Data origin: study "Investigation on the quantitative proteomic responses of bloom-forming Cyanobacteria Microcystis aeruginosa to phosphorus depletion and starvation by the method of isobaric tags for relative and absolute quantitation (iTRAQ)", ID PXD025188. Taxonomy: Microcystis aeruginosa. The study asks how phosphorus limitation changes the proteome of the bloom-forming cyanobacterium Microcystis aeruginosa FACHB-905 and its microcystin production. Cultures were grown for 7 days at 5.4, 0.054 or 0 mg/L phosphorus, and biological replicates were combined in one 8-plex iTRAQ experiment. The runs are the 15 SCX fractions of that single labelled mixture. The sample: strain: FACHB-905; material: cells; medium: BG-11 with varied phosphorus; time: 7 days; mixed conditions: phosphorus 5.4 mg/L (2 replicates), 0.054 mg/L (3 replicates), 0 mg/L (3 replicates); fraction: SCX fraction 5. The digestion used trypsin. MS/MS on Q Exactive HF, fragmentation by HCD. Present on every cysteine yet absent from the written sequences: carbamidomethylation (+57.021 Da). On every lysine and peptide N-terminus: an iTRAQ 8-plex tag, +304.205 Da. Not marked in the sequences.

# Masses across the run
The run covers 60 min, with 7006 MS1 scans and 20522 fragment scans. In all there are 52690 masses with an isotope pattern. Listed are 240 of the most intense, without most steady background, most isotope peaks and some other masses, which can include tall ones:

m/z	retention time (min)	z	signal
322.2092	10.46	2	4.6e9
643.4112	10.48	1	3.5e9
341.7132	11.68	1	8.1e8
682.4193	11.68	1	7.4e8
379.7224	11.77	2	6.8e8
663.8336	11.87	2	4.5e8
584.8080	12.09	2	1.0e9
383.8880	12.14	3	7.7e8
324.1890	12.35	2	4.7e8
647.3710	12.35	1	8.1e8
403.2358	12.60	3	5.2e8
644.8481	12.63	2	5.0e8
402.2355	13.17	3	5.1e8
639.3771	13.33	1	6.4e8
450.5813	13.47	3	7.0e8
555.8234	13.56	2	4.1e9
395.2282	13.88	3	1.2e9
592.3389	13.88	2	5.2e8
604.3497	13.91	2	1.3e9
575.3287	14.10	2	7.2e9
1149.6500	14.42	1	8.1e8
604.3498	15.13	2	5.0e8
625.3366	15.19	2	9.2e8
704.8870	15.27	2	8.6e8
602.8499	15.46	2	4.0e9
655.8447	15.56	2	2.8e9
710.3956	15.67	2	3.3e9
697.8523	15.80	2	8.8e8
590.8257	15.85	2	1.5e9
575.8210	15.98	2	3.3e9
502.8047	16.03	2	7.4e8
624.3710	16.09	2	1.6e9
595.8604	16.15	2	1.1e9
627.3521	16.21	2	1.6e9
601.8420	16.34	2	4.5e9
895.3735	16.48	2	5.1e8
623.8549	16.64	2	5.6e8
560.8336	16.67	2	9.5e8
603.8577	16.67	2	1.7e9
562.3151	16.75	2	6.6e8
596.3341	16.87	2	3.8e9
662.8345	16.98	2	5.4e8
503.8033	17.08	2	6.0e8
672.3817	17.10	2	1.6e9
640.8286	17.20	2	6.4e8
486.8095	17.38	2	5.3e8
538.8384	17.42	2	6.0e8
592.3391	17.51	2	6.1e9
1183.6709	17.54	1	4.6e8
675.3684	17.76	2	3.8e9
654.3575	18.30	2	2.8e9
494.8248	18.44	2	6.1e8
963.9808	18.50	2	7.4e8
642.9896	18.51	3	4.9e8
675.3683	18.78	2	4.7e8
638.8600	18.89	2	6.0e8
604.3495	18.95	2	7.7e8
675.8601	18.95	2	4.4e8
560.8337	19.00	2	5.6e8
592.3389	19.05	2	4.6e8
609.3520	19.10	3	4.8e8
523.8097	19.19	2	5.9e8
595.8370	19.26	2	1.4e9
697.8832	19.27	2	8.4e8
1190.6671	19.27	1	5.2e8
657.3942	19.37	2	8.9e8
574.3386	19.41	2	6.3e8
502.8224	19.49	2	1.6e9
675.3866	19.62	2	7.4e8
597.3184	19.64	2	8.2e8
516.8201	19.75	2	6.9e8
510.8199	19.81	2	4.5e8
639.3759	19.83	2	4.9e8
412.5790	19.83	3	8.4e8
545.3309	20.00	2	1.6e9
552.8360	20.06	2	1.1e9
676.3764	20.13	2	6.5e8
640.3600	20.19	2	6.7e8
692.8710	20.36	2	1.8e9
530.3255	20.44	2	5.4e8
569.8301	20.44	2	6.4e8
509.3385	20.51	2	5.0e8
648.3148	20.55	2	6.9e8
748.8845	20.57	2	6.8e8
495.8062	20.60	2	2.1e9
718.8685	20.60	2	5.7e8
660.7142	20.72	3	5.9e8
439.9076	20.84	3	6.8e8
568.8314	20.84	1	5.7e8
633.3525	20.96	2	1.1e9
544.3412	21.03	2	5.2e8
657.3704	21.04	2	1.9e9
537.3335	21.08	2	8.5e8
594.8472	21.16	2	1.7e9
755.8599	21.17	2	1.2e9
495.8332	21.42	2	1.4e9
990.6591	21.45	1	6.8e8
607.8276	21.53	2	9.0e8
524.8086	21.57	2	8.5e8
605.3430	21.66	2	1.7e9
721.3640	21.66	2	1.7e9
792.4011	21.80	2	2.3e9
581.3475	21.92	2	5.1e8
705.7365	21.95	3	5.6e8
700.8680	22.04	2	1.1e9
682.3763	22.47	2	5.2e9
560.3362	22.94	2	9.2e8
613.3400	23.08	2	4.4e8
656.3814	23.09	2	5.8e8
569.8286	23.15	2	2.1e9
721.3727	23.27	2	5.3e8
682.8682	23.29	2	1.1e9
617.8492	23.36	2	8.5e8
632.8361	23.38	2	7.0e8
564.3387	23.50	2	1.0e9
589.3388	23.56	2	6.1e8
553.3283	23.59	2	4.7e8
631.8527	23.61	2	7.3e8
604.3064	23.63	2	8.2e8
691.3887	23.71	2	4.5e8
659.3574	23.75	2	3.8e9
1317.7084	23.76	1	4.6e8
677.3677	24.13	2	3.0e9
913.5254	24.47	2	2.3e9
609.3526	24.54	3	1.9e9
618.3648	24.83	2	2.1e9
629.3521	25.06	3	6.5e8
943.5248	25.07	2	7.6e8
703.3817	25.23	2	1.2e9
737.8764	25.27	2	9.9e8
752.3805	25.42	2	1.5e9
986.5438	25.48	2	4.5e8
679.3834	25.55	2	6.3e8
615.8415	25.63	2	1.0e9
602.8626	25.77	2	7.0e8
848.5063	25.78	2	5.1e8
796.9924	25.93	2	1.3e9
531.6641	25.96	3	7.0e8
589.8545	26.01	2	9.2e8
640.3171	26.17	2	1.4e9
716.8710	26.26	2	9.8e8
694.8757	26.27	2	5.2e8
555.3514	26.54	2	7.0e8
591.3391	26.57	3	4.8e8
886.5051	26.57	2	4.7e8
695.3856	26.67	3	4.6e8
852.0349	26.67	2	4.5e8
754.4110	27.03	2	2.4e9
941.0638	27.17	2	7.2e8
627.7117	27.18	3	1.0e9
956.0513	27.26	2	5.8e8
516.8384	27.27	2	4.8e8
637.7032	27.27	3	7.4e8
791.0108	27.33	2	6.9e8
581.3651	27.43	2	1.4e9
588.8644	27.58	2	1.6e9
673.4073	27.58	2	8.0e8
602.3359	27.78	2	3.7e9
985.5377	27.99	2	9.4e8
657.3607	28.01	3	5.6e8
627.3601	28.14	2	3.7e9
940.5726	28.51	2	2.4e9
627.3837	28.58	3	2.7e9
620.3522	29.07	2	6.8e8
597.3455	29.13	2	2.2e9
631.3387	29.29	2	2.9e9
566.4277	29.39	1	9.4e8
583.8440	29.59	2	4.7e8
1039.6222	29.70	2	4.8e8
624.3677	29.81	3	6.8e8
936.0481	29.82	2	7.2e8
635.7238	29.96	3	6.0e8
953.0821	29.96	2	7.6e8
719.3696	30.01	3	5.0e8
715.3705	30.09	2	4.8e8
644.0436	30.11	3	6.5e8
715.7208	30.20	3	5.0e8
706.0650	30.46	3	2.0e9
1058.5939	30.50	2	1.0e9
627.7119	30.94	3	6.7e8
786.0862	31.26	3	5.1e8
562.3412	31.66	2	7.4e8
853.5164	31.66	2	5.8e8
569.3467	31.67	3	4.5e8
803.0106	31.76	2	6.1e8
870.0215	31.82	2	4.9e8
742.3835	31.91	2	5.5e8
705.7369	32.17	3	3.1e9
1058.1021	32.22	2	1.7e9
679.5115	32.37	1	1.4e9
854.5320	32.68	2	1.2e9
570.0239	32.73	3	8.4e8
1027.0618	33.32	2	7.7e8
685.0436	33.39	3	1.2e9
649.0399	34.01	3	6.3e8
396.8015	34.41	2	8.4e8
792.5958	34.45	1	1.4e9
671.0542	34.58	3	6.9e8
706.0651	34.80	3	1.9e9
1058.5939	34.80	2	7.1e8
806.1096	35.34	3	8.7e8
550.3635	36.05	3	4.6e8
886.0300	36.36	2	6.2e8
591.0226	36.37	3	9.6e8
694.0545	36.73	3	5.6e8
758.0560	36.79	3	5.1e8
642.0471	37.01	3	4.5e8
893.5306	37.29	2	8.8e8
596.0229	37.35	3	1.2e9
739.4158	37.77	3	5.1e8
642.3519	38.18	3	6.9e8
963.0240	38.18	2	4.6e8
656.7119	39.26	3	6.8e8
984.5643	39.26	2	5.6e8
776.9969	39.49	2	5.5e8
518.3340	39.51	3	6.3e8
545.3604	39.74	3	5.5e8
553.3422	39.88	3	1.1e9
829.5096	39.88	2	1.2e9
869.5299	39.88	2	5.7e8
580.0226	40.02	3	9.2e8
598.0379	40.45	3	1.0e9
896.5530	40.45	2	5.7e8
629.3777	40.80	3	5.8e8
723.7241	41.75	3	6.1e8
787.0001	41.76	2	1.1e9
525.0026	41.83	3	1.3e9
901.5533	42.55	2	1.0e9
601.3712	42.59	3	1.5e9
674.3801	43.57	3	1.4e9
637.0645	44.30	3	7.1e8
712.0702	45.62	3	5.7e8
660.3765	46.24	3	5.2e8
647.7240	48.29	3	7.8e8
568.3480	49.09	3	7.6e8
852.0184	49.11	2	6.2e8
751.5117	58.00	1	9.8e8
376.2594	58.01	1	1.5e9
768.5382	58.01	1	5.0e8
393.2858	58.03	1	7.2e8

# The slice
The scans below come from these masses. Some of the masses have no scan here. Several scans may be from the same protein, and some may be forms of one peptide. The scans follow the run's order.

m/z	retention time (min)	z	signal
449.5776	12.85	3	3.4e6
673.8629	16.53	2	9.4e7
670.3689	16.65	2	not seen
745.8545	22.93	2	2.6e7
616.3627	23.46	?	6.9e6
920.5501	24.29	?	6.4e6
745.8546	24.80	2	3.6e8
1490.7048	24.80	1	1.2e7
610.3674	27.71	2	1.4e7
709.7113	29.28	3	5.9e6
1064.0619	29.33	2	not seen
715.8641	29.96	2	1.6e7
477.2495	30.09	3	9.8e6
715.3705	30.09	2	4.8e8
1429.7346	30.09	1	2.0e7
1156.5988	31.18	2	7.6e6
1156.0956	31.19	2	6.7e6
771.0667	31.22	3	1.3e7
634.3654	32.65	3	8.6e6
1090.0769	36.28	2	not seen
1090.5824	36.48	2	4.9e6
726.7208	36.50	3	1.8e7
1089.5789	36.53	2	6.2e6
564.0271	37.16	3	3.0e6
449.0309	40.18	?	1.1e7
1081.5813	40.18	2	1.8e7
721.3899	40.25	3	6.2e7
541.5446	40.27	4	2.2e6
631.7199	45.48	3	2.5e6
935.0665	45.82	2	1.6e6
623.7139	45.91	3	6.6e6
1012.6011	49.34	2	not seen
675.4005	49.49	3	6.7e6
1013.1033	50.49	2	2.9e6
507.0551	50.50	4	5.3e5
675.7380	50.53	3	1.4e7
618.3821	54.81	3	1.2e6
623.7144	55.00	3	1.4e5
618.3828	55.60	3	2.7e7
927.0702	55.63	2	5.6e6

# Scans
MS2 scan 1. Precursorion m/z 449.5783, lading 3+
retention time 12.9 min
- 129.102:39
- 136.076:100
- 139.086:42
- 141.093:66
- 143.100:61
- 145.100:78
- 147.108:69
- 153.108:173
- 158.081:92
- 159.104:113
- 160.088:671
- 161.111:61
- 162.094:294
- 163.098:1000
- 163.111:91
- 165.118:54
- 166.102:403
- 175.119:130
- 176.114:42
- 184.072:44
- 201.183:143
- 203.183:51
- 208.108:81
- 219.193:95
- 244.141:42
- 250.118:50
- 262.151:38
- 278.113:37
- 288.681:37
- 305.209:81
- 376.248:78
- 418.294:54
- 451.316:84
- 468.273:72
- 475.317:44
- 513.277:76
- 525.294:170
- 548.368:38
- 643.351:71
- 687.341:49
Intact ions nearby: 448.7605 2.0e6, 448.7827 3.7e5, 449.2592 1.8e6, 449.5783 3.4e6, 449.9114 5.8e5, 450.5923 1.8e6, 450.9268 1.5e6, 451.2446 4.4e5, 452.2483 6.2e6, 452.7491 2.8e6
Peak labels:
* 175.119 = y1
* 262.151 = y2
* 468.273 = b1
* 525.294 = b2
* 244.141 = y2-H2O
* 136.076 = immonium Y
Top candidate: YGVSSSTVSR (high)

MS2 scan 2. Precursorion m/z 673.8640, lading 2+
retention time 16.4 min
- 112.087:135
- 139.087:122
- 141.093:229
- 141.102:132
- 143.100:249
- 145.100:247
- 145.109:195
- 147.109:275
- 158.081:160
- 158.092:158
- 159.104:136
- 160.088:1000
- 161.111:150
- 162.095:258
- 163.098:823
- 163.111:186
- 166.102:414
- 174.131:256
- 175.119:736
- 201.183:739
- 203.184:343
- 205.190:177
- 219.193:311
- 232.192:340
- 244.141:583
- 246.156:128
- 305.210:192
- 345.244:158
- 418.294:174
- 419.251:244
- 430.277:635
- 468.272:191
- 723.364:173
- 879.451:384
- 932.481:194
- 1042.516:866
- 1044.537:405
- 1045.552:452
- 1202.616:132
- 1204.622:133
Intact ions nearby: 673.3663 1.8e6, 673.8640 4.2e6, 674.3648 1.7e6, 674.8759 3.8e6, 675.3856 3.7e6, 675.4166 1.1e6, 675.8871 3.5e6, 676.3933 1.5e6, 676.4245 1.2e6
Peak labels:
* 175.119 = y1
* 723.364 = y7
* 879.451 = y9
* 468.272 = b1
* 158.092 = y1-NH3
* 244.141 = y2-H2O
* 112.087 = immonium R-NH3
Top candidate: YGVSSSTVSR (high)

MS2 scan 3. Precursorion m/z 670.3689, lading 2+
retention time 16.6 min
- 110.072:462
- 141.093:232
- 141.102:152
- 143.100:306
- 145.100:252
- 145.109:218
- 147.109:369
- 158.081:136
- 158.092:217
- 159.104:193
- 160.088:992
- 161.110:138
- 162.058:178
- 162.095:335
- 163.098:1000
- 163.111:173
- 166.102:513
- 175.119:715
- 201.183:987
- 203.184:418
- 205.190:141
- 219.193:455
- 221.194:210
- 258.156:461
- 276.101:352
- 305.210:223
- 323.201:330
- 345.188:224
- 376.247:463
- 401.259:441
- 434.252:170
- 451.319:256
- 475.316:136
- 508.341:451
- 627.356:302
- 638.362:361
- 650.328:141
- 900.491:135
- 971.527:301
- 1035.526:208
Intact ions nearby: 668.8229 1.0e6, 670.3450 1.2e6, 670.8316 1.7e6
Peak labels:
* 175.119 = y1
* 434.252 = b1
* 650.328 = b3
* 158.092 = y1-NH3
* 258.156 = y2-H2O
* 345.188 = y3-H2O
* 305.210 = cleaved tag
Top candidate: ESEILTSTR (low) / AVLM[Oxidation]AGGSGTR (very low)
The evidence is split between these peptides.

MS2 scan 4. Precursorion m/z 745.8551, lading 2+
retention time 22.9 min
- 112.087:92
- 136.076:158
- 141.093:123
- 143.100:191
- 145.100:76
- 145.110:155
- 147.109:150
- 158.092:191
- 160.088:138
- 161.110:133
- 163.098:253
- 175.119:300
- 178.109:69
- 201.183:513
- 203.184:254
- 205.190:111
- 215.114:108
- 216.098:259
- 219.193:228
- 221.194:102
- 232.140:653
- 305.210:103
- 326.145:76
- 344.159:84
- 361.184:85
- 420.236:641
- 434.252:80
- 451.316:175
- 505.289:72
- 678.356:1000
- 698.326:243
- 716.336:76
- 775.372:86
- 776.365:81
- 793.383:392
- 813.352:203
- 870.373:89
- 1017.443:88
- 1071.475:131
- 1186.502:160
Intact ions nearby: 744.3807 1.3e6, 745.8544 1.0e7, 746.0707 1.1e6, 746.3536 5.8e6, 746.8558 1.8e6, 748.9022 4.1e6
Peak labels:
* 175.119 = y1
* 232.140 = y2
* 361.184 = y3
* 678.356 = y6
* 793.383 = y7
* 1071.475 = y9
* 420.236 = b1
* 698.326 = b3
* 813.352 = b4
* 870.373 = b5
* 1017.443 = b6
* 158.092 = y1-NH3
* 215.114 = y2-NH3
* 344.159 = y3-NH3
* 775.372 = y7-H2O
* 776.365 = y7-NH3
* 112.087 = immonium R-NH3
* 136.076 = immonium Y
* 305.210 = cleaved tag
Top candidate: DYDDGFIEGR (very high)

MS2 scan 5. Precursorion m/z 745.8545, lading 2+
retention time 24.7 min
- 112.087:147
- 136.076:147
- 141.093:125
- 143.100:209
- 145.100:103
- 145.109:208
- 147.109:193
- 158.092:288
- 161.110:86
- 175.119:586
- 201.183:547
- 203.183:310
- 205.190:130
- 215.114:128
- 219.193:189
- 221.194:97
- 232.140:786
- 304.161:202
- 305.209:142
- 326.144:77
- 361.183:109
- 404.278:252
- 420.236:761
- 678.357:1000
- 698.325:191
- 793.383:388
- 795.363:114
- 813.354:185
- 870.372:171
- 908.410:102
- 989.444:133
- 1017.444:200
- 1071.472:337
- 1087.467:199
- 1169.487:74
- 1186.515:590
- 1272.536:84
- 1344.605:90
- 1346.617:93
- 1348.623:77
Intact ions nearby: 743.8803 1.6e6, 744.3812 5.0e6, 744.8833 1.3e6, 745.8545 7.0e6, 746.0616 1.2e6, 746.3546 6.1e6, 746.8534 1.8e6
Same precursor as scan 4, but 2 min later. Shared peaks include that scan's b5, b6, y1, y2, y3, y6, y7 and y9.
Peak labels:
* 175.119 = y1
* 232.140 = y2
* 361.183 = y3
* 678.357 = y6
* 793.383 = y7
* 908.410 = y8
* 1071.472 = y9
* 420.236 = b1
* 698.325 = b3
* 813.354 = b4
* 870.372 = b5
* 1017.444 = b6
* 158.092 = y1-NH3
* 215.114 = y2-NH3
* 989.444 = a6
* 112.087 = immonium R-NH3
* 136.076 = immonium Y
Top candidate: DYDDGFIEGR (very high)

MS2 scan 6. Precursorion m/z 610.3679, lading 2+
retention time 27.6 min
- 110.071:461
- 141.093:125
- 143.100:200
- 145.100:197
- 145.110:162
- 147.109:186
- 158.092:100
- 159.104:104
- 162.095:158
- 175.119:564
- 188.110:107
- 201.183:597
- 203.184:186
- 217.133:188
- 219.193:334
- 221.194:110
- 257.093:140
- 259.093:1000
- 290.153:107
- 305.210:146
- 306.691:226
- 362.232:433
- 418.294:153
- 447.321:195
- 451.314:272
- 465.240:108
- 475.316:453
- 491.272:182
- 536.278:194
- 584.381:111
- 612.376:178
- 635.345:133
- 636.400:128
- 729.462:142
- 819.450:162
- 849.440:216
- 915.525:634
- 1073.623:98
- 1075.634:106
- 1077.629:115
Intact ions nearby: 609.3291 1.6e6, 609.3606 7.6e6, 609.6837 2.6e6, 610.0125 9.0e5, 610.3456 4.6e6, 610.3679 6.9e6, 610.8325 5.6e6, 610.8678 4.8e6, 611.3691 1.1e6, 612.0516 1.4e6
Peak labels:
* 175.119 = y1
* 729.462 = y6
* 362.232 = b1
* 491.272 = b2
* 819.450 = b5
* 158.092 = y1-NH3
* 305.210 = cleaved tag
Top candidate: GELSQILR (very high)

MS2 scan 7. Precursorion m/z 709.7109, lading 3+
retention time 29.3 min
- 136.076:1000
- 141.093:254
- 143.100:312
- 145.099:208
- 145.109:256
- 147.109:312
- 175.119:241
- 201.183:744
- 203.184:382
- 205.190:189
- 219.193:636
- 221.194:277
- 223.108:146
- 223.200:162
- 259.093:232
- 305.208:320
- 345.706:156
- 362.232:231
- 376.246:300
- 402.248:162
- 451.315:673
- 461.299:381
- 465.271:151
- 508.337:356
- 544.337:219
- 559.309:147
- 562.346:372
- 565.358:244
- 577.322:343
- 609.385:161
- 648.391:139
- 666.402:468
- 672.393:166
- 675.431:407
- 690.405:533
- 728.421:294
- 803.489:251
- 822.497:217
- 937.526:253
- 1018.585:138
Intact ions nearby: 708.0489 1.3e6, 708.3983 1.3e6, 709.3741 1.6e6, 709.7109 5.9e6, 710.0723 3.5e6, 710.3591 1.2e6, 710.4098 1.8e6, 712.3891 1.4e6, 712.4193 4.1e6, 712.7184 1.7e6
Peak labels:
* 451.315 = y1
* 508.337 = y2
* 609.385 = y3
* 666.402 = y4
* 362.232 = b1
* 461.299 = b2
* 562.346 = b3
* 675.431 = b4
* 822.497 = b5
* 937.526 = b6
* 648.391 = y4-H2O
* 544.337 = b3-H2O
* 136.076 = immonium Y
* 305.208 = cleaved tag
Top candidate: GVTLFDTGDSYGTGK at M+1 (very high)

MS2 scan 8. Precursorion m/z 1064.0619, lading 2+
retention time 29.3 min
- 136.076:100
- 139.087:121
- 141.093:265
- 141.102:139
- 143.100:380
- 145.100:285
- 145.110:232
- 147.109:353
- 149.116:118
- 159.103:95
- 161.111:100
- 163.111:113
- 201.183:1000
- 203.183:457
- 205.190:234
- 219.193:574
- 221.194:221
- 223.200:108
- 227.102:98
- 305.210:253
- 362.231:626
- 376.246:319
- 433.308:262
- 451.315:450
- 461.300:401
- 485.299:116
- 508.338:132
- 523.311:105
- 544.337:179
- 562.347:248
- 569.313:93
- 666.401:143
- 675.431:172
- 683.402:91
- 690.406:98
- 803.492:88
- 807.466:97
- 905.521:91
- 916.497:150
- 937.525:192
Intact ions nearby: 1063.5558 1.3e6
Peak labels:
* 451.315 = y1
* 508.338 = y2
* 666.401 = y4
* 916.497 = y6
* 362.231 = b1
* 461.300 = b2
* 562.347 = b3
* 675.431 = b4
* 937.525 = b6
* 544.337 = b3-H2O
* 433.308 = a2
* 136.076 = immonium Y
* 305.210 = cleaved tag
Top candidate: GVTLFDTGDSYGTGK at M+1 (very high)

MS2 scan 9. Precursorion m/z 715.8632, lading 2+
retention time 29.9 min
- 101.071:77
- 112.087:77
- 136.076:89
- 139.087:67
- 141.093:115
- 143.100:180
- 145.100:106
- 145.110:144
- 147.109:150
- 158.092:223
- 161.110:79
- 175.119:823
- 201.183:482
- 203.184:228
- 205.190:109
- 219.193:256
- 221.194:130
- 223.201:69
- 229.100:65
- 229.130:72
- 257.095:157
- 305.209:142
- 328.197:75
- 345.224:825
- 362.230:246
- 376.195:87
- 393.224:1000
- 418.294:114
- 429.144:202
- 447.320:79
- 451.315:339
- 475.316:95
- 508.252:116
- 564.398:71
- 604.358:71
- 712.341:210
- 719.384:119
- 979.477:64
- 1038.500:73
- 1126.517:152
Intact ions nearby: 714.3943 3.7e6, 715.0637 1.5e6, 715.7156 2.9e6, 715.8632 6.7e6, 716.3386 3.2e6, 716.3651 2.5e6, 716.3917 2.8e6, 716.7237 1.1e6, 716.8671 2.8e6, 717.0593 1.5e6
Peak labels:
* 175.119 = y1
* 393.224 = y3
* 508.252 = y4
* 712.341 = y6
* 362.230 = b1
* 475.316 = b2
* 604.358 = b3
* 719.384 = b4
* 1038.500 = b7
* 158.092 = y1-NH3
* 229.130 = y2-NH3
* 376.195 = y3-NH3
* 447.320 = a2
* 112.087 = immonium R-NH3
* 305.209 = cleaved tag
Top candidate: GLEDGFN[Deamidated]FAR (very high)

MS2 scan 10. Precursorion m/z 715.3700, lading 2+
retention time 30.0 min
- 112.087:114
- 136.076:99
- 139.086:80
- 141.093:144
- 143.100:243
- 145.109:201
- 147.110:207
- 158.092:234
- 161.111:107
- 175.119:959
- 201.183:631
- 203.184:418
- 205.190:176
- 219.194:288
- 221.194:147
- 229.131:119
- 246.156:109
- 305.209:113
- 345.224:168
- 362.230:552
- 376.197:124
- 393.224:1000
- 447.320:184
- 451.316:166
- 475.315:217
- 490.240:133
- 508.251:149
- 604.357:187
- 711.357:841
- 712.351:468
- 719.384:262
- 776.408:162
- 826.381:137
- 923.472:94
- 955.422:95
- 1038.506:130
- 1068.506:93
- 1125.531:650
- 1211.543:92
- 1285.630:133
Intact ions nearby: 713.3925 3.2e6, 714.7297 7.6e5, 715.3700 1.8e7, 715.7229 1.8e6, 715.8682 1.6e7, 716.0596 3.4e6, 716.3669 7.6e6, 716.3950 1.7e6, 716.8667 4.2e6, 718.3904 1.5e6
Against scan 9, the neutral mass is about 0.99 Da lighter. Recurring here: scan 9's b1, b2, b3, b4, y1 and y3. Shifted by that mass: that scan's y6 to 711.357.
Peak labels:
* 175.119 = y1
* 246.156 = y2
* 393.224 = y3
* 711.357 = y6
* 826.381 = y7
* 955.422 = y8
* 1068.506 = y9
* 362.230 = b1
* 475.315 = b2
* 604.357 = b3
* 719.384 = b4
* 776.408 = b5
* 923.472 = b6
* 158.092 = y1-NH3
* 229.131 = y2-NH3
* 376.197 = y3-NH3
* 490.240 = y4-NH3
* 447.320 = a2
* 112.087 = immonium R-NH3
* 305.209 = cleaved tag
Top candidate: GLEDGFNFAR (very high)

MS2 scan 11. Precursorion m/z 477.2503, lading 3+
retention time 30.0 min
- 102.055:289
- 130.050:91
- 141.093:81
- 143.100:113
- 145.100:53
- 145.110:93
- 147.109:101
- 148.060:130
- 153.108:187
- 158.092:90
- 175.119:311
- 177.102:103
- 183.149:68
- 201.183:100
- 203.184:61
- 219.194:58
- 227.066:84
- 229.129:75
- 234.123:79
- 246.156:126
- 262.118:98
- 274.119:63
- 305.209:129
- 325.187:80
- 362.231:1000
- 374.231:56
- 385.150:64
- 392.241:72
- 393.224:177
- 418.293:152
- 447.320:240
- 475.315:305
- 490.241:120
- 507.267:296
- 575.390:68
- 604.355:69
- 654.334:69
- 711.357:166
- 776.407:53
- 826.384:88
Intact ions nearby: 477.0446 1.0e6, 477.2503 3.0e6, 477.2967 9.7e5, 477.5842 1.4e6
Same neutral mass as scan 10, at another charge and at about the same time. The peaks in common include scan 10's b2, b3, b5, y1, y2, y3, y6 and y7.
Peak labels:
* 175.119 = y1
* 246.156 = y2
* 393.224 = y3
* 507.267 = y4
* 654.334 = y5
* 711.357 = y6
* 826.384 = y7
* 362.231 = b1
* 475.315 = b2
* 604.355 = b3
* 776.407 = b5
* 158.092 = y1-NH3
* 229.129 = y2-NH3
* 490.241 = y4-NH3
* 447.320 = a2
* 234.123 = internal FN-CO
* 262.118 = internal FN
* 102.055 = immonium E
Top candidate: GLEDGFNFAR (very high)

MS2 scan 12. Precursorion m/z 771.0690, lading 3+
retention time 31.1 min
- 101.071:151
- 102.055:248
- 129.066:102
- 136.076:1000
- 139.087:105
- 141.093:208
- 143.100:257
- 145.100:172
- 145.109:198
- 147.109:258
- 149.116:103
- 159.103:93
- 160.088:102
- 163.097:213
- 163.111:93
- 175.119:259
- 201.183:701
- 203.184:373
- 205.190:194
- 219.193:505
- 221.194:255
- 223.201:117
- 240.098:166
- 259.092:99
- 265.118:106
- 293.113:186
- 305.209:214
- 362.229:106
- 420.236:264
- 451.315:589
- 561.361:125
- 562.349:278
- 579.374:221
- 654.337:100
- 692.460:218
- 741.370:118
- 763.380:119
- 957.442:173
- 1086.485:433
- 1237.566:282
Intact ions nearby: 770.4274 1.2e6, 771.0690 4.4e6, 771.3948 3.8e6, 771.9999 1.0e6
Peak labels:
* 451.315 = y1
* 579.374 = y2
* 692.460 = y3
* 420.236 = b1
* 654.337 = b3
* 741.370 = b4
* 957.442 = b6
* 1086.485 = b7
* 561.361 = y2-H2O
* 562.349 = y2-NH3
* 101.071 = immonium Q
* 102.055 = immonium E
* 136.076 = immonium Y
* 305.209 = cleaved tag
Top candidate: N[Deamidated]SFSSEEYEQLIQK (very high)

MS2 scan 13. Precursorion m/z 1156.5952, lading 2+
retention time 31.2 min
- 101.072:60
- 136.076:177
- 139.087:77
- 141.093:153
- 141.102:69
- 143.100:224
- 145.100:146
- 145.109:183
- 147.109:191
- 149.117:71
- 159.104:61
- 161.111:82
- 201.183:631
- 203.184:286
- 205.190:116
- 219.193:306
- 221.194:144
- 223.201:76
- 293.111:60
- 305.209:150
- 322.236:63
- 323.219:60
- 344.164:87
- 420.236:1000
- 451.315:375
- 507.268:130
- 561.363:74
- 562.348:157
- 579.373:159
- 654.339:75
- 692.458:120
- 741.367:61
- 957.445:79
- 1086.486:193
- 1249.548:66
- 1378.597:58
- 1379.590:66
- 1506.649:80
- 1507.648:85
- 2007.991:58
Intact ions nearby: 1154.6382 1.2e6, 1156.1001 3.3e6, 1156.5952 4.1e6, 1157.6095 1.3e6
Peak labels:
* 451.315 = y1
* 579.373 = y2
* 692.458 = y3
* 420.236 = b1
* 507.268 = b2
* 654.339 = b3
* 741.367 = b4
* 957.445 = b6
* 1086.486 = b7
* 1249.548 = b8
* 1378.597 = b9
* 1506.649 = b10
* 561.363 = y2-H2O
* 562.348 = y2-NH3
* 293.111 = internal EY
* 101.072 = immonium Q
* 136.076 = immonium Y
* 305.209 = cleaved tag
* 1379.590 = b9 isotope
* 1507.648 = b10 isotope
Top candidate: N[Deamidated]SFSSEEYEQLIQK at M+1 (high)

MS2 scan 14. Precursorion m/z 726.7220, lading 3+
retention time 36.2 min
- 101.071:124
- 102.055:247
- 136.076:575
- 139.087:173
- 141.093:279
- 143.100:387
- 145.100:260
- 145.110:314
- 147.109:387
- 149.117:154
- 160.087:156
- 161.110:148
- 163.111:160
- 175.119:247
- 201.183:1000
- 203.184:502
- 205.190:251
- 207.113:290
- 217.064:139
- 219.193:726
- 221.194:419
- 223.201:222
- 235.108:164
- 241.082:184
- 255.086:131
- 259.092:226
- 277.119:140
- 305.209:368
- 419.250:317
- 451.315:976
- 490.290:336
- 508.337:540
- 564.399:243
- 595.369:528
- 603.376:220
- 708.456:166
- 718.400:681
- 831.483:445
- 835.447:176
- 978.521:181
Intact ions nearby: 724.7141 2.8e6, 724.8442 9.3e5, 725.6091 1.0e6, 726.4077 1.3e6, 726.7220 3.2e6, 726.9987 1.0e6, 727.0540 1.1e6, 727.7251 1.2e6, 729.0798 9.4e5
Peak labels:
* 451.315 = y1
* 508.337 = y2
* 595.369 = y3
* 708.456 = y4
* 419.250 = b1
* 490.290 = b2
* 603.376 = b3
* 718.400 = b4
* 831.483 = b5
* 978.521 = b6
* 102.055 = immonium E
* 305.209 = cleaved tag
Top candidate: NALDLM[Oxidation]SFEELSGK (very high)

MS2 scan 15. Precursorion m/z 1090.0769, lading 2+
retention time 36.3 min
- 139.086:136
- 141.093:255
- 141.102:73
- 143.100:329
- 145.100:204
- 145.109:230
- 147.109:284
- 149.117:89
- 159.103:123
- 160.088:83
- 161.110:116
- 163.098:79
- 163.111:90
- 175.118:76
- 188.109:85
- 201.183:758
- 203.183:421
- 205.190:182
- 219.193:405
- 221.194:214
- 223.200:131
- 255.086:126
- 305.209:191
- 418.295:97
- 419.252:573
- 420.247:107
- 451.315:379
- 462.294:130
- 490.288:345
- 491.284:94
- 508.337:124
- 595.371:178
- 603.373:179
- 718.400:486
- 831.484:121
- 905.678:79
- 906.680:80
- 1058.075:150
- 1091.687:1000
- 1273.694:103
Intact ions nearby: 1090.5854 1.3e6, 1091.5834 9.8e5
Peak labels:
* 451.315 = y1
* 508.337 = y2
* 595.371 = y3
* 419.252 = b1
* 490.288 = b2
* 603.373 = b3
* 718.400 = b4
* 831.484 = b5
* 462.294 = a2
* 305.209 = cleaved tag
Top candidate: NALDLM[Oxidation]SFEELSGK at M+1 (very high)

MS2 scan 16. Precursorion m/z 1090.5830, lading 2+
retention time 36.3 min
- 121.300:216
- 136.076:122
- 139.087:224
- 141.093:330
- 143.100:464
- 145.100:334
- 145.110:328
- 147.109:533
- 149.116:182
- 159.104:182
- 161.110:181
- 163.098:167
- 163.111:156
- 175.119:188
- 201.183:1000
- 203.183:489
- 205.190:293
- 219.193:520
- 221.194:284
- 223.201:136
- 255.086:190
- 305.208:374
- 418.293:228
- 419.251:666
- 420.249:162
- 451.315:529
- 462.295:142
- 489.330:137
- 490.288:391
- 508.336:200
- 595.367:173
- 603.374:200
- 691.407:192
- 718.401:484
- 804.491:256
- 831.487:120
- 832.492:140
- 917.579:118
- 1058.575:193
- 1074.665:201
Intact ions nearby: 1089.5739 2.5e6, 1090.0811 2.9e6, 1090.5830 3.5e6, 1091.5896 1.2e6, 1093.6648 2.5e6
Peak labels:
* 451.315 = y1
* 508.336 = y2
* 595.367 = y3
* 419.251 = b1
* 490.288 = b2
* 603.374 = b3
* 718.401 = b4
* 831.487 = b5
* 462.295 = a2
* 305.208 = cleaved tag
* 832.492 = b5 isotope
Top candidate: NALDLM[Oxidation]SFEELSGK at M+2 (very high)

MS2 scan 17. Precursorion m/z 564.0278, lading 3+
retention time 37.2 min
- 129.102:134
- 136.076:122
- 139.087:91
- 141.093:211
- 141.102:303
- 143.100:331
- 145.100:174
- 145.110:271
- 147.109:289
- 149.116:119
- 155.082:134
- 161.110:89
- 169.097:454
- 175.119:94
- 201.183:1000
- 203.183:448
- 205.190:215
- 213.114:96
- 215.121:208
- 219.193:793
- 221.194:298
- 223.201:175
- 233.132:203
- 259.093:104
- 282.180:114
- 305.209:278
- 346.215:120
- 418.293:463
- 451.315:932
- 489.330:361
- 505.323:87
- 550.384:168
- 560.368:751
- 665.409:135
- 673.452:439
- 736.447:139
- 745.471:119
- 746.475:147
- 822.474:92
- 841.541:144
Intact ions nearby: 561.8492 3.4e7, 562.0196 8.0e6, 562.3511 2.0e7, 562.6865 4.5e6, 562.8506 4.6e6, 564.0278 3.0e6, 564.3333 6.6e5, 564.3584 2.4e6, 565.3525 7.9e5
Peak labels:
* 451.315 = y1
* 550.384 = y2
* 665.409 = y3
* 736.447 = y4
* 418.293 = b1
* 489.330 = b2
* 560.368 = b3
* 673.452 = b4
* 841.541 = b6
* 282.180 = internal AIP
* 305.209 = cleaved tag
Top candidate: LAAIPAIADVK (very high)

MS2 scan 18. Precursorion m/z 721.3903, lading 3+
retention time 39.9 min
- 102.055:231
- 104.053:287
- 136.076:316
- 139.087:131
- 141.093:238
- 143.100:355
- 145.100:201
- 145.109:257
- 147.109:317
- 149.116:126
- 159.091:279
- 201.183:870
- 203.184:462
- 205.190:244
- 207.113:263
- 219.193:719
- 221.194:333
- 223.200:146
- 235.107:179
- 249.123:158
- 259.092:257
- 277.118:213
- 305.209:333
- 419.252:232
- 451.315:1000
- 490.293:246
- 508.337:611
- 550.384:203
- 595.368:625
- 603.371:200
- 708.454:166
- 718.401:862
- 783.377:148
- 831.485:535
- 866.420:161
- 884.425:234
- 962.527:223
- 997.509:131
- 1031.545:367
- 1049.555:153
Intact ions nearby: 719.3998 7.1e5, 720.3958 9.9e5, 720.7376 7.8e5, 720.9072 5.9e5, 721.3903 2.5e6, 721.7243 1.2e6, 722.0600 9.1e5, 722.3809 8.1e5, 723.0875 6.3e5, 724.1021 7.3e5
Against scan 14, this peptide measures about 16.00 Da lighter. The peaks in common include scan 14's b2, b3, b4, b5, y1, y2, y3 and y4. Shifted by that mass: that scan's b6 to 962.527.
Peak labels:
* 451.315 = y1
* 508.337 = y2
* 595.368 = y3
* 708.454 = y4
* 419.252 = b1
* 490.293 = b2
* 603.371 = b3
* 718.401 = b4
* 831.485 = b5
* 962.527 = b6
* 1049.555 = b7
* 1031.545 = b7-H2O
* 207.113 = internal SF-CO
* 235.107 = internal SF
* 249.123 = internal FE-CO
* 259.092 = internal EE
* 277.118 = internal FE
* 102.055 = immonium E
* 104.053 = immonium M
* 305.209 = cleaved tag
Top candidate: NALDLMSFEELSGK (very high)

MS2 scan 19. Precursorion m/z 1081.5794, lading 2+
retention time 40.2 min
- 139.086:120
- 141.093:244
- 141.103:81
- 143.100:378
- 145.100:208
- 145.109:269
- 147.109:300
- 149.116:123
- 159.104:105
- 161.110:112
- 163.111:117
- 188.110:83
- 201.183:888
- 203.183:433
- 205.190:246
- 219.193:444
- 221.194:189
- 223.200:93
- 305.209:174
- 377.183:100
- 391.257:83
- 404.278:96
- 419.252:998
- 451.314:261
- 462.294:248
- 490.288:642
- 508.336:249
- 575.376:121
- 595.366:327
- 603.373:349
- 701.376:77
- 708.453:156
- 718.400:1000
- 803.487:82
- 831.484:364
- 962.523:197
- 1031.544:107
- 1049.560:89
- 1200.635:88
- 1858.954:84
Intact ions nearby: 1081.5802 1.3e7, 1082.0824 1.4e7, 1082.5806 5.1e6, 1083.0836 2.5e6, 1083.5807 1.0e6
The same neutral mass as scan 18, in a different charge state and at about the same time. Shared peaks include scan 18's b4, b5, b6, b7, y1, y2, y3 and y4.
Peak labels:
* 451.314 = y1
* 508.336 = y2
* 595.366 = y3
* 708.453 = y4
* 1200.635 = y8
* 419.252 = b1
* 490.288 = b2
* 603.373 = b3
* 718.400 = b4
* 831.484 = b5
* 962.523 = b6
* 1049.560 = b7
* 701.376 = b4-NH3
* 1031.544 = b7-H2O
* 391.257 = a1
* 462.294 = a2
* 575.376 = a3
* 803.487 = a5
* 305.209 = cleaved tag
Top candidate: NALDLMSFEELSGK (very high)

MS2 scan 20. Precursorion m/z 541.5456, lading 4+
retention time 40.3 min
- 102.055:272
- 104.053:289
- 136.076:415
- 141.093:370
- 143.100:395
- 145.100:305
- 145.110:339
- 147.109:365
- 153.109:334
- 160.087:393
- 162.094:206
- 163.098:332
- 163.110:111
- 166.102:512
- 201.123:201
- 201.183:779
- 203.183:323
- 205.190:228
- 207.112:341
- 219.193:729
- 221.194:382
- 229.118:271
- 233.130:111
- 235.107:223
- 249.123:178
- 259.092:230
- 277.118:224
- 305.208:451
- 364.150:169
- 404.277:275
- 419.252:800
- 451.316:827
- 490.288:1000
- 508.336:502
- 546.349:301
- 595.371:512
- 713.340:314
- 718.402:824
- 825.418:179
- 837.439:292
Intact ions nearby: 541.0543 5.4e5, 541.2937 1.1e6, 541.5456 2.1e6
Peak labels:
* 451.316 = y1
* 508.336 = y2
* 595.371 = y3
* 419.252 = b1
* 490.288 = b2
* 718.402 = b4
* 364.150 = internal SFE
* 102.055 = immonium E
* 104.053 = immonium M
* 305.208 = cleaved tag
Top candidate: NALDLMSFEELSGK at M+1 (high)

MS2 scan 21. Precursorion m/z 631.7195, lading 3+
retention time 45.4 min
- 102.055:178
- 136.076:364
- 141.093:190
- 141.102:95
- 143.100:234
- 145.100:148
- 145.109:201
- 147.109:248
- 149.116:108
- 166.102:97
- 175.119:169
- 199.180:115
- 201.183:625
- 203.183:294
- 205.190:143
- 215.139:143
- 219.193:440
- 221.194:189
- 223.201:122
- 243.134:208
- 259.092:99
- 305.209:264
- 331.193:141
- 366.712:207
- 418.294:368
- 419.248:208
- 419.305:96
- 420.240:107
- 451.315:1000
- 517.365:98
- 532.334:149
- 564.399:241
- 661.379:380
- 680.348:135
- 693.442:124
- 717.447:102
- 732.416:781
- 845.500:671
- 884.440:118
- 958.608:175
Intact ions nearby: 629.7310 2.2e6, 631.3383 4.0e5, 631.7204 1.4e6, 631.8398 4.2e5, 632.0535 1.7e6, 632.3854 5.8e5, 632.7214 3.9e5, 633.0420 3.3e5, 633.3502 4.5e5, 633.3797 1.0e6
Peak labels:
* 451.315 = y1
* 564.399 = y2
* 693.442 = y3
* 419.248 = b1
* 532.334 = b2
* 661.379 = b3
* 732.416 = b4
* 845.500 = b5
* 102.055 = immonium E
* 305.209 = cleaved tag
Top candidate: NLEAIILEEIK (very high)

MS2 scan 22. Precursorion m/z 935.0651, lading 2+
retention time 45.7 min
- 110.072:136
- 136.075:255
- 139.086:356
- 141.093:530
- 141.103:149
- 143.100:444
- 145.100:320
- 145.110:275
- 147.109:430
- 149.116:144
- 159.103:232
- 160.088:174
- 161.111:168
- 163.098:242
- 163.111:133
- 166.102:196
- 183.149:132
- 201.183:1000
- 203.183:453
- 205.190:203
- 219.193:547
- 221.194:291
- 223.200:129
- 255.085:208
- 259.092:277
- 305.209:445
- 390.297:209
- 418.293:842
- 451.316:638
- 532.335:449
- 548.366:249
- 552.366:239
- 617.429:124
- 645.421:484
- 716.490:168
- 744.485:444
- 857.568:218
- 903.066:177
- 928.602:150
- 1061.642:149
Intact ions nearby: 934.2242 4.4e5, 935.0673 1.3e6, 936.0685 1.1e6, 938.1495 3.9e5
Peak labels:
* 451.316 = y1
* 552.366 = y2
* 418.293 = b1
* 532.335 = b2
* 645.421 = b3
* 744.485 = b4
* 857.568 = b5
* 928.602 = b6
* 1061.642 = y7-CH4SO
* 390.297 = a1
* 617.429 = a3
* 716.490 = a4
* 903.066 = prec-CH4SO²⁺
* 305.209 = cleaved tag
Top candidate: INLVLAM[Oxidation]LETK (very high)

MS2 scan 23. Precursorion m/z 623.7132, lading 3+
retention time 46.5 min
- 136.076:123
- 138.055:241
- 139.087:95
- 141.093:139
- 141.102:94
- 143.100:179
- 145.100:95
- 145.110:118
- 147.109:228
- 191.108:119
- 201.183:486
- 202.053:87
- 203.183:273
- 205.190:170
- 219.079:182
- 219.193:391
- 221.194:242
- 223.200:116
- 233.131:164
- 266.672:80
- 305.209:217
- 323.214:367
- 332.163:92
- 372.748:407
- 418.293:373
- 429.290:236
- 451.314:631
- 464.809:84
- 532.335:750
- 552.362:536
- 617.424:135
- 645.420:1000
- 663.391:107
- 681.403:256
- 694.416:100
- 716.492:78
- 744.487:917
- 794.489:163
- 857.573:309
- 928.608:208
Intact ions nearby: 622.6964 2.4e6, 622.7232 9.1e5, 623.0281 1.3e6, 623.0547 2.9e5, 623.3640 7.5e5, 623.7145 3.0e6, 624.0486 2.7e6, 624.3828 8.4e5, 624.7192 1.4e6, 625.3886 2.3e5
The same neutral mass as scan 22, in a different charge state. Shared peaks include scan 22's b1, b2, b3, b4, b5, b6, y1 and y2.
Peak labels:
* 451.314 = y1
* 552.362 = y2
* 681.403 = y3
* 794.489 = y4
* 418.293 = b1
* 532.335 = b2
* 645.420 = b3
* 744.487 = b4
* 857.573 = b5
* 928.608 = b6
* 663.391 = y3-H2O
* 617.424 = a3
* 716.492 = a4
* 219.079 = internal AM[Oxidation]
* 332.163 = internal LAM[Oxidation]
* 305.209 = cleaved tag
Top candidate: INLVLAM[Oxidation]LETK (very high)

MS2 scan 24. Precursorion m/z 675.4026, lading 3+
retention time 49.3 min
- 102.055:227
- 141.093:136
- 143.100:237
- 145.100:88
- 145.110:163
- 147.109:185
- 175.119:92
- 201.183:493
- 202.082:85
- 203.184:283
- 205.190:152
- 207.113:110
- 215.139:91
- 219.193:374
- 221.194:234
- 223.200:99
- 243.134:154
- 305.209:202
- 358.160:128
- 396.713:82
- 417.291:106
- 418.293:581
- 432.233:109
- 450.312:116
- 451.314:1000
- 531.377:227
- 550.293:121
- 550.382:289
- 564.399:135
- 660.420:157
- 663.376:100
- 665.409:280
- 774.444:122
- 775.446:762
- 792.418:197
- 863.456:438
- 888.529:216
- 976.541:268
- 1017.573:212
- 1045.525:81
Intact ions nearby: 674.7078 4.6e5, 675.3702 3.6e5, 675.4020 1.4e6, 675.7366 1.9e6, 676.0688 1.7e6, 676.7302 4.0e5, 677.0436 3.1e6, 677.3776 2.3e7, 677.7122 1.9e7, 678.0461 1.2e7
Relative to scan 21, the neutral mass is about 131.05 Da heavier. Recurring here: scan 21's y1 and y2. Moved by the same mass: that scan's b1 to 550.293 (b2 here), b2 to 663.376 (b3 here), b3 to 792.418 (b4 here), b4 to 863.456 (b5 here), b5 to 976.541 (b6 here).
Peak labels:
* 451.314 = y1
* 564.399 = y2
* 550.293 = b2
* 663.376 = b3
* 792.418 = b4
* 863.456 = b5
* 976.541 = b6
* 102.055 = immonium E
* 305.209 = cleaved tag
Top candidate: MNLEAIILEEIK (very high)

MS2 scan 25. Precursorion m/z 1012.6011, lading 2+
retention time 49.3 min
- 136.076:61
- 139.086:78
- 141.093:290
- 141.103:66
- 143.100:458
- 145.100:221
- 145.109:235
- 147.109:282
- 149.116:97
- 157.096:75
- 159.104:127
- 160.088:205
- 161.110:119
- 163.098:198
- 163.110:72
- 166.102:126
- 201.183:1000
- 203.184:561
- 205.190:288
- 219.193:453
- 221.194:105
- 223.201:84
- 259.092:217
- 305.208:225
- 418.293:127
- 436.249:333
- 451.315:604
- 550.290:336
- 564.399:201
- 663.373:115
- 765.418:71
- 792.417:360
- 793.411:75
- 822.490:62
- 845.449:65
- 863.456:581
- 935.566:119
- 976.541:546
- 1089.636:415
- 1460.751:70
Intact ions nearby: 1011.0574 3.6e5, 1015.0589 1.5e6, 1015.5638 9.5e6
Same neutral mass as scan 24, in a different charge state and at about the same time. Recurring here: that scan's b2, b3, b4, b5, b6, y1 and y2.
Peak labels:
* 451.315 = y1
* 564.399 = y2
* 822.490 = y4
* 935.566 = y5
* 436.249 = b1
* 550.290 = b2
* 663.373 = b3
* 792.417 = b4
* 863.456 = b5
* 976.541 = b6
* 1089.636 = b7
* 845.449 = b5-H2O
Top candidate: MNLEAIILEEIK (very high)

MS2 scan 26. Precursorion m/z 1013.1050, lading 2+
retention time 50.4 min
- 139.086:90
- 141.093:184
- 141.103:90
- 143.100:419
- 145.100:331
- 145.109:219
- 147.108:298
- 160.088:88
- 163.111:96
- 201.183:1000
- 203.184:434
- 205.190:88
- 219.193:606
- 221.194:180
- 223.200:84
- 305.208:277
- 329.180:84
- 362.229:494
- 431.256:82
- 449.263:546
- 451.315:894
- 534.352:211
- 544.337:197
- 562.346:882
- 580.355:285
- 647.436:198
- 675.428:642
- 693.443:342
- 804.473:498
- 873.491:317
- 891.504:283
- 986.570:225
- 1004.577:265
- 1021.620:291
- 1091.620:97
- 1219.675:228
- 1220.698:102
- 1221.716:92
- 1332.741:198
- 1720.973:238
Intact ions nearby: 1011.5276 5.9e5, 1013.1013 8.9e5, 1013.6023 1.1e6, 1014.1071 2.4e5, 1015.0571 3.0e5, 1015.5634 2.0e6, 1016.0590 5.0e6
Peak labels:
* 451.315 = y1
* 580.355 = y2
* 693.443 = y3
* 1021.620 = y6
* 1221.716 = y8
* 362.229 = b1
* 449.263 = b2
* 562.346 = b3
* 675.428 = b4
* 804.473 = b5
* 891.504 = b6
* 1004.577 = b7
* 1091.620 = b8
* 1219.675 = b9
* 1332.741 = b10
* 431.256 = b2-H2O
* 544.337 = b3-H2O
* 873.491 = b6-H2O
* 986.570 = b7-H2O
* 534.352 = a3
* 647.436 = a4
* 329.180 = internal ISQ
* 305.208 = cleaved tag
Top candidate: GSLIESISQILEK (very high)

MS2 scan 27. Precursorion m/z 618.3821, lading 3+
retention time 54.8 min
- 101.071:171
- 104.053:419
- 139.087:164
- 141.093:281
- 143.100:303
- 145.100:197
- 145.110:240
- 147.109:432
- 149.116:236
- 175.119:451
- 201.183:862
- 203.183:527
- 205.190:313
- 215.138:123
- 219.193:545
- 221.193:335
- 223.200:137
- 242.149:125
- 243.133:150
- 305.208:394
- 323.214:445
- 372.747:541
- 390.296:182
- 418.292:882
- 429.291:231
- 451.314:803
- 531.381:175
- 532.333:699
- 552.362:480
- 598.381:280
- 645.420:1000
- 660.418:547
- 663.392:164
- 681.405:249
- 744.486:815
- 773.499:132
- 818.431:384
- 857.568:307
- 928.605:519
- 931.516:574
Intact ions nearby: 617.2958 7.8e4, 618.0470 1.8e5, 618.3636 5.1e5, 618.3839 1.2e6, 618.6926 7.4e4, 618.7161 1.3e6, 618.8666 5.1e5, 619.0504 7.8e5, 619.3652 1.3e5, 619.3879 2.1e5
Against scan 22, the neutral mass is about 15.99 Da lighter. Recurring here: that scan's b1, b2, b3, b4, b5, b6, y1 and y2.
Peak labels:
* 451.314 = y1
* 552.362 = y2
* 681.405 = y3
* 418.292 = b1
* 532.333 = b2
* 645.420 = b3
* 744.486 = b4
* 857.568 = b5
* 928.605 = b6
* 663.392 = y3-H2O
* 390.296 = a1
* 215.138 = internal LE-CO
* 243.133 = internal LE
* 104.053 = immonium M
* 305.208 = cleaved tag
Top candidate: INLVLAMLETK (very high)

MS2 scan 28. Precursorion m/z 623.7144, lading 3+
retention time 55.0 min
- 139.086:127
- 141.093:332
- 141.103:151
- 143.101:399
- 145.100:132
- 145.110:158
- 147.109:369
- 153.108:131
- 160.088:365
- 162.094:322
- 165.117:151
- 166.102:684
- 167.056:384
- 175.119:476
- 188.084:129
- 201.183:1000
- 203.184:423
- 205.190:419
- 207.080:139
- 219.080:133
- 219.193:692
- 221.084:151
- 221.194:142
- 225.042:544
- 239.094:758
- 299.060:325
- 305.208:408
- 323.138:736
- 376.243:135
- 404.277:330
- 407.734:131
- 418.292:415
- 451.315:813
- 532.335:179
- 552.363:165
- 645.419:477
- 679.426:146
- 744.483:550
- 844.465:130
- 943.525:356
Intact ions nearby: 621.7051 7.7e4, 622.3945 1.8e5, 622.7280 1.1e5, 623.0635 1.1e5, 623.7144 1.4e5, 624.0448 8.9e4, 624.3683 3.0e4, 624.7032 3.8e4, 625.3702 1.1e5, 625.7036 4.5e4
Same precursor as scan 23, but 8 min later. Shared peaks include that scan's b1, b2, b3, b4, y1 and y2.
Peak labels:
* 451.315 = y1
* 552.363 = y2
* 418.292 = b1
* 532.335 = b2
* 645.419 = b3
* 744.483 = b4
* 305.208 = cleaved tag
Top candidate: INLVLAM[Oxidation]LETK (very high)

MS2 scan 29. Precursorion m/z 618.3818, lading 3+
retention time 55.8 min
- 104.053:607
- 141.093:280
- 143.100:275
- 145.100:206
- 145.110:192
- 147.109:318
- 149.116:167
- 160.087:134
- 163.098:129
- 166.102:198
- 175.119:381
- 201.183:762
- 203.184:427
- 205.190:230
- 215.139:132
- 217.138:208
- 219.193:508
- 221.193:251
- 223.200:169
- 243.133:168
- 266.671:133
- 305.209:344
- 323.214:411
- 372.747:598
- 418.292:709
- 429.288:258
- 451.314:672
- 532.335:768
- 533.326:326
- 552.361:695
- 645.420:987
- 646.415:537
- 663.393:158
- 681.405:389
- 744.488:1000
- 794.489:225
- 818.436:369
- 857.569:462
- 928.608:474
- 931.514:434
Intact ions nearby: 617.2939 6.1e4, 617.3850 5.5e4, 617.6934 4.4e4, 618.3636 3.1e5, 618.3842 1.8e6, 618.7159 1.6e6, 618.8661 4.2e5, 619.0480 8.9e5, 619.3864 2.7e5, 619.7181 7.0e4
The same precursor as scan 27. The peaks in common include that scan's b2, b3, b4, b5, b6, y1, y2 and y3.
Peak labels:
* 451.314 = y1
* 552.361 = y2
* 681.405 = y3
* 794.489 = y4
* 418.292 = b1
* 532.335 = b2
* 645.420 = b3
* 744.488 = b4
* 857.569 = b5
* 928.608 = b6
* 663.393 = y3-H2O
* 215.139 = internal LE-CO
* 243.133 = internal LE
* 104.053 = immonium M
* 305.209 = cleaved tag
Top candidate: INLVLAMLETK (very high)

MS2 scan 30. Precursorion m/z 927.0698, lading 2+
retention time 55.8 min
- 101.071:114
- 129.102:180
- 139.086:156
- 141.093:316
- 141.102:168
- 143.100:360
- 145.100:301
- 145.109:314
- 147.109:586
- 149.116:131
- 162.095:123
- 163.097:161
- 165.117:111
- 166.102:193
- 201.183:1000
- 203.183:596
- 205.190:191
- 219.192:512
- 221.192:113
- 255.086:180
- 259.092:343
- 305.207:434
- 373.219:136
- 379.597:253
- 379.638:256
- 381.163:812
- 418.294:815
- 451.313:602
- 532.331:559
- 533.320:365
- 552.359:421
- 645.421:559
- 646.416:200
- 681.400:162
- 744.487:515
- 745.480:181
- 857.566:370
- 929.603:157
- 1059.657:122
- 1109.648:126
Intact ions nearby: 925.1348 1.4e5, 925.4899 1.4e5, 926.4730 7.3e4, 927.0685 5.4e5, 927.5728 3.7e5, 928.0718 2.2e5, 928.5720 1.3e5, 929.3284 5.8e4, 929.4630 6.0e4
The same neutral mass as scan 27, in a different charge state. Recurring here: that scan's b1, b2, b3, b4, b5, y1, y2 and y3.
Peak labels:
* 451.313 = y1
* 552.359 = y2
* 681.400 = y3
* 1109.648 = y7
* 418.294 = b1
* 532.331 = b2
* 645.421 = b3
* 744.487 = b4
* 857.566 = b5
* 1059.657 = b7
* 305.207 = cleaved tag
Top candidate: INLVLAMLETK (very high)

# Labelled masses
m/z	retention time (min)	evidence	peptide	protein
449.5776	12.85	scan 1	YGVSSSTVSR	Transposase (B0JJM4)
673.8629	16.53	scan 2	YGVSSSTVSR	Transposase (B0JJM4)
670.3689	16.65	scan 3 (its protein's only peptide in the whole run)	ESEILTSTR (only a guess)	Probable ATP-dependent protease (B0JWI5), if the peptide is right (rests on one peptide)
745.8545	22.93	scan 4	DYDDGFIEGR	Uncharacterized protein (B0JQ99)
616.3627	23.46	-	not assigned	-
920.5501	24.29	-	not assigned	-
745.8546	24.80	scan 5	DYDDGFIEGR	Uncharacterized protein (B0JQ99)
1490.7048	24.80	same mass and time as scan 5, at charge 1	DYDDGFIEGR	Uncharacterized protein (B0JQ99)
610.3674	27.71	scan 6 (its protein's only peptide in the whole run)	GELSQILR	pheS (rests on one peptide)
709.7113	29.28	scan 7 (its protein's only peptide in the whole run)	GVTLFDTGDSYGTGK at M+1	Aldo/keto reductase (B0JNX7) (rests on one peptide)
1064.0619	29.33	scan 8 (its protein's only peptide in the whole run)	GVTLFDTGDSYGTGK at M+1	Aldo/keto reductase (B0JNX7) (rests on one peptide)
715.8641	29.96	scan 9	GLEDGFN[Deamidated]FAR	Uncharacterized protein (B0JQ99)
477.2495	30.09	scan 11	GLEDGFNFAR	Uncharacterized protein (B0JQ99)
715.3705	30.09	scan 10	GLEDGFNFAR	Uncharacterized protein (B0JQ99)
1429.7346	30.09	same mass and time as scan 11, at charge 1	GLEDGFNFAR	Uncharacterized protein (B0JQ99)
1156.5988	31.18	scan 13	N[Deamidated]SFSSEEYEQLIQK at M+1	Transposase (B0JJM4)
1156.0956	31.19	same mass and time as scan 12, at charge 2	N[Deamidated]SFSSEEYEQLIQK	Transposase (B0JJM4)
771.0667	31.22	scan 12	N[Deamidated]SFSSEEYEQLIQK	Transposase (B0JJM4)
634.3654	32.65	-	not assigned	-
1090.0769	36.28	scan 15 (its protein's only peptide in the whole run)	NALDLM[Oxidation]SFEELSGK at M+1	NADPH-dependent FMN reductase (B0JMU8) (rests on one peptide)
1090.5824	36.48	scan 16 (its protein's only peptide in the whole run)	NALDLM[Oxidation]SFEELSGK at M+2	NADPH-dependent FMN reductase (B0JMU8) (rests on one peptide)
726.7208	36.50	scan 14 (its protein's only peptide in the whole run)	NALDLM[Oxidation]SFEELSGK	NADPH-dependent FMN reductase (B0JMU8) (rests on one peptide)
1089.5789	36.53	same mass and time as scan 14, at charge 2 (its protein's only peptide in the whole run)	NALDLM[Oxidation]SFEELSGK	NADPH-dependent FMN reductase (B0JMU8) (rests on one peptide)
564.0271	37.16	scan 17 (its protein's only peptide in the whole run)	LAAIPAIADVK	ftzQ (rests on one peptide)
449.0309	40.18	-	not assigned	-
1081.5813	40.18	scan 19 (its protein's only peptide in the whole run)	NALDLMSFEELSGK	NADPH-dependent FMN reductase (B0JMU8) (rests on one peptide)
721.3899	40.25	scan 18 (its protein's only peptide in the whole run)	NALDLMSFEELSGK	NADPH-dependent FMN reductase (B0JMU8) (rests on one peptide)
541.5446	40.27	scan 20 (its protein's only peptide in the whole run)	NALDLMSFEELSGK at M+1	NADPH-dependent FMN reductase (B0JMU8) (rests on one peptide)
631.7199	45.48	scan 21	NLEAIILEEIK	Class I SAM-dependent methyltransferase (B0JGE3)
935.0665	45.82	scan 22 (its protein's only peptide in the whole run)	INLVLAM[Oxidation]LETK	TPR repeat protein (B3DF99) (rests on one peptide)
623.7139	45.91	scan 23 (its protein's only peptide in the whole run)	INLVLAM[Oxidation]LETK	TPR repeat protein (B3DF99) (rests on one peptide)
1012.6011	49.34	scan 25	MNLEAIILEEIK	Class I SAM-dependent methyltransferase (B0JGE3)
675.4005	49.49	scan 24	MNLEAIILEEIK	Class I SAM-dependent methyltransferase (B0JGE3)
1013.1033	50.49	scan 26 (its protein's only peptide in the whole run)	GSLIESISQILEK	Succinyl-CoA synthetase beta chain (B0JKL9) (rests on one peptide)
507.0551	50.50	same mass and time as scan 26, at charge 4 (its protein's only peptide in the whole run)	GSLIESISQILEK	Succinyl-CoA synthetase beta chain (B0JKL9) (rests on one peptide)
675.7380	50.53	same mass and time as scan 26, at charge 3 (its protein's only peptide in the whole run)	GSLIESISQILEK	Succinyl-CoA synthetase beta chain (B0JKL9) (rests on one peptide)
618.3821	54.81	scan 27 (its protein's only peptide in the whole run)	INLVLAMLETK	TPR repeat protein (B3DF99) (rests on one peptide)
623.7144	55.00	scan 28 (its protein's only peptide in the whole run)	INLVLAM[Oxidation]LETK	TPR repeat protein (B3DF99) (rests on one peptide)
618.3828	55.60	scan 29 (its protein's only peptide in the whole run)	INLVLAMLETK	TPR repeat protein (B3DF99) (rests on one peptide)
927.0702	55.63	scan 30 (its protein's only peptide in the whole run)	INLVLAMLETK	TPR repeat protein (B3DF99) (rests on one peptide)

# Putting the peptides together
- Scans 1, 2, 12 and 13: 2 peptides of Transposase (MAE_28440, B0JJM4). These scans cover residues 32-41 and 45-58 of its 295 residues.
- Scans 4, 5, 9, 10 and 11: 2 peptides of Uncharacterized protein (MAE_07360, B0JQ99). These scans cover residues 64-73 and 82-91 of its 105 residues.
- Scans 21, 24 and 25: 2 peptides of Class I SAM-dependent methyltransferase (MAE_53870, B0JGE3). These scans cover residues 1-12 of its 375 residues.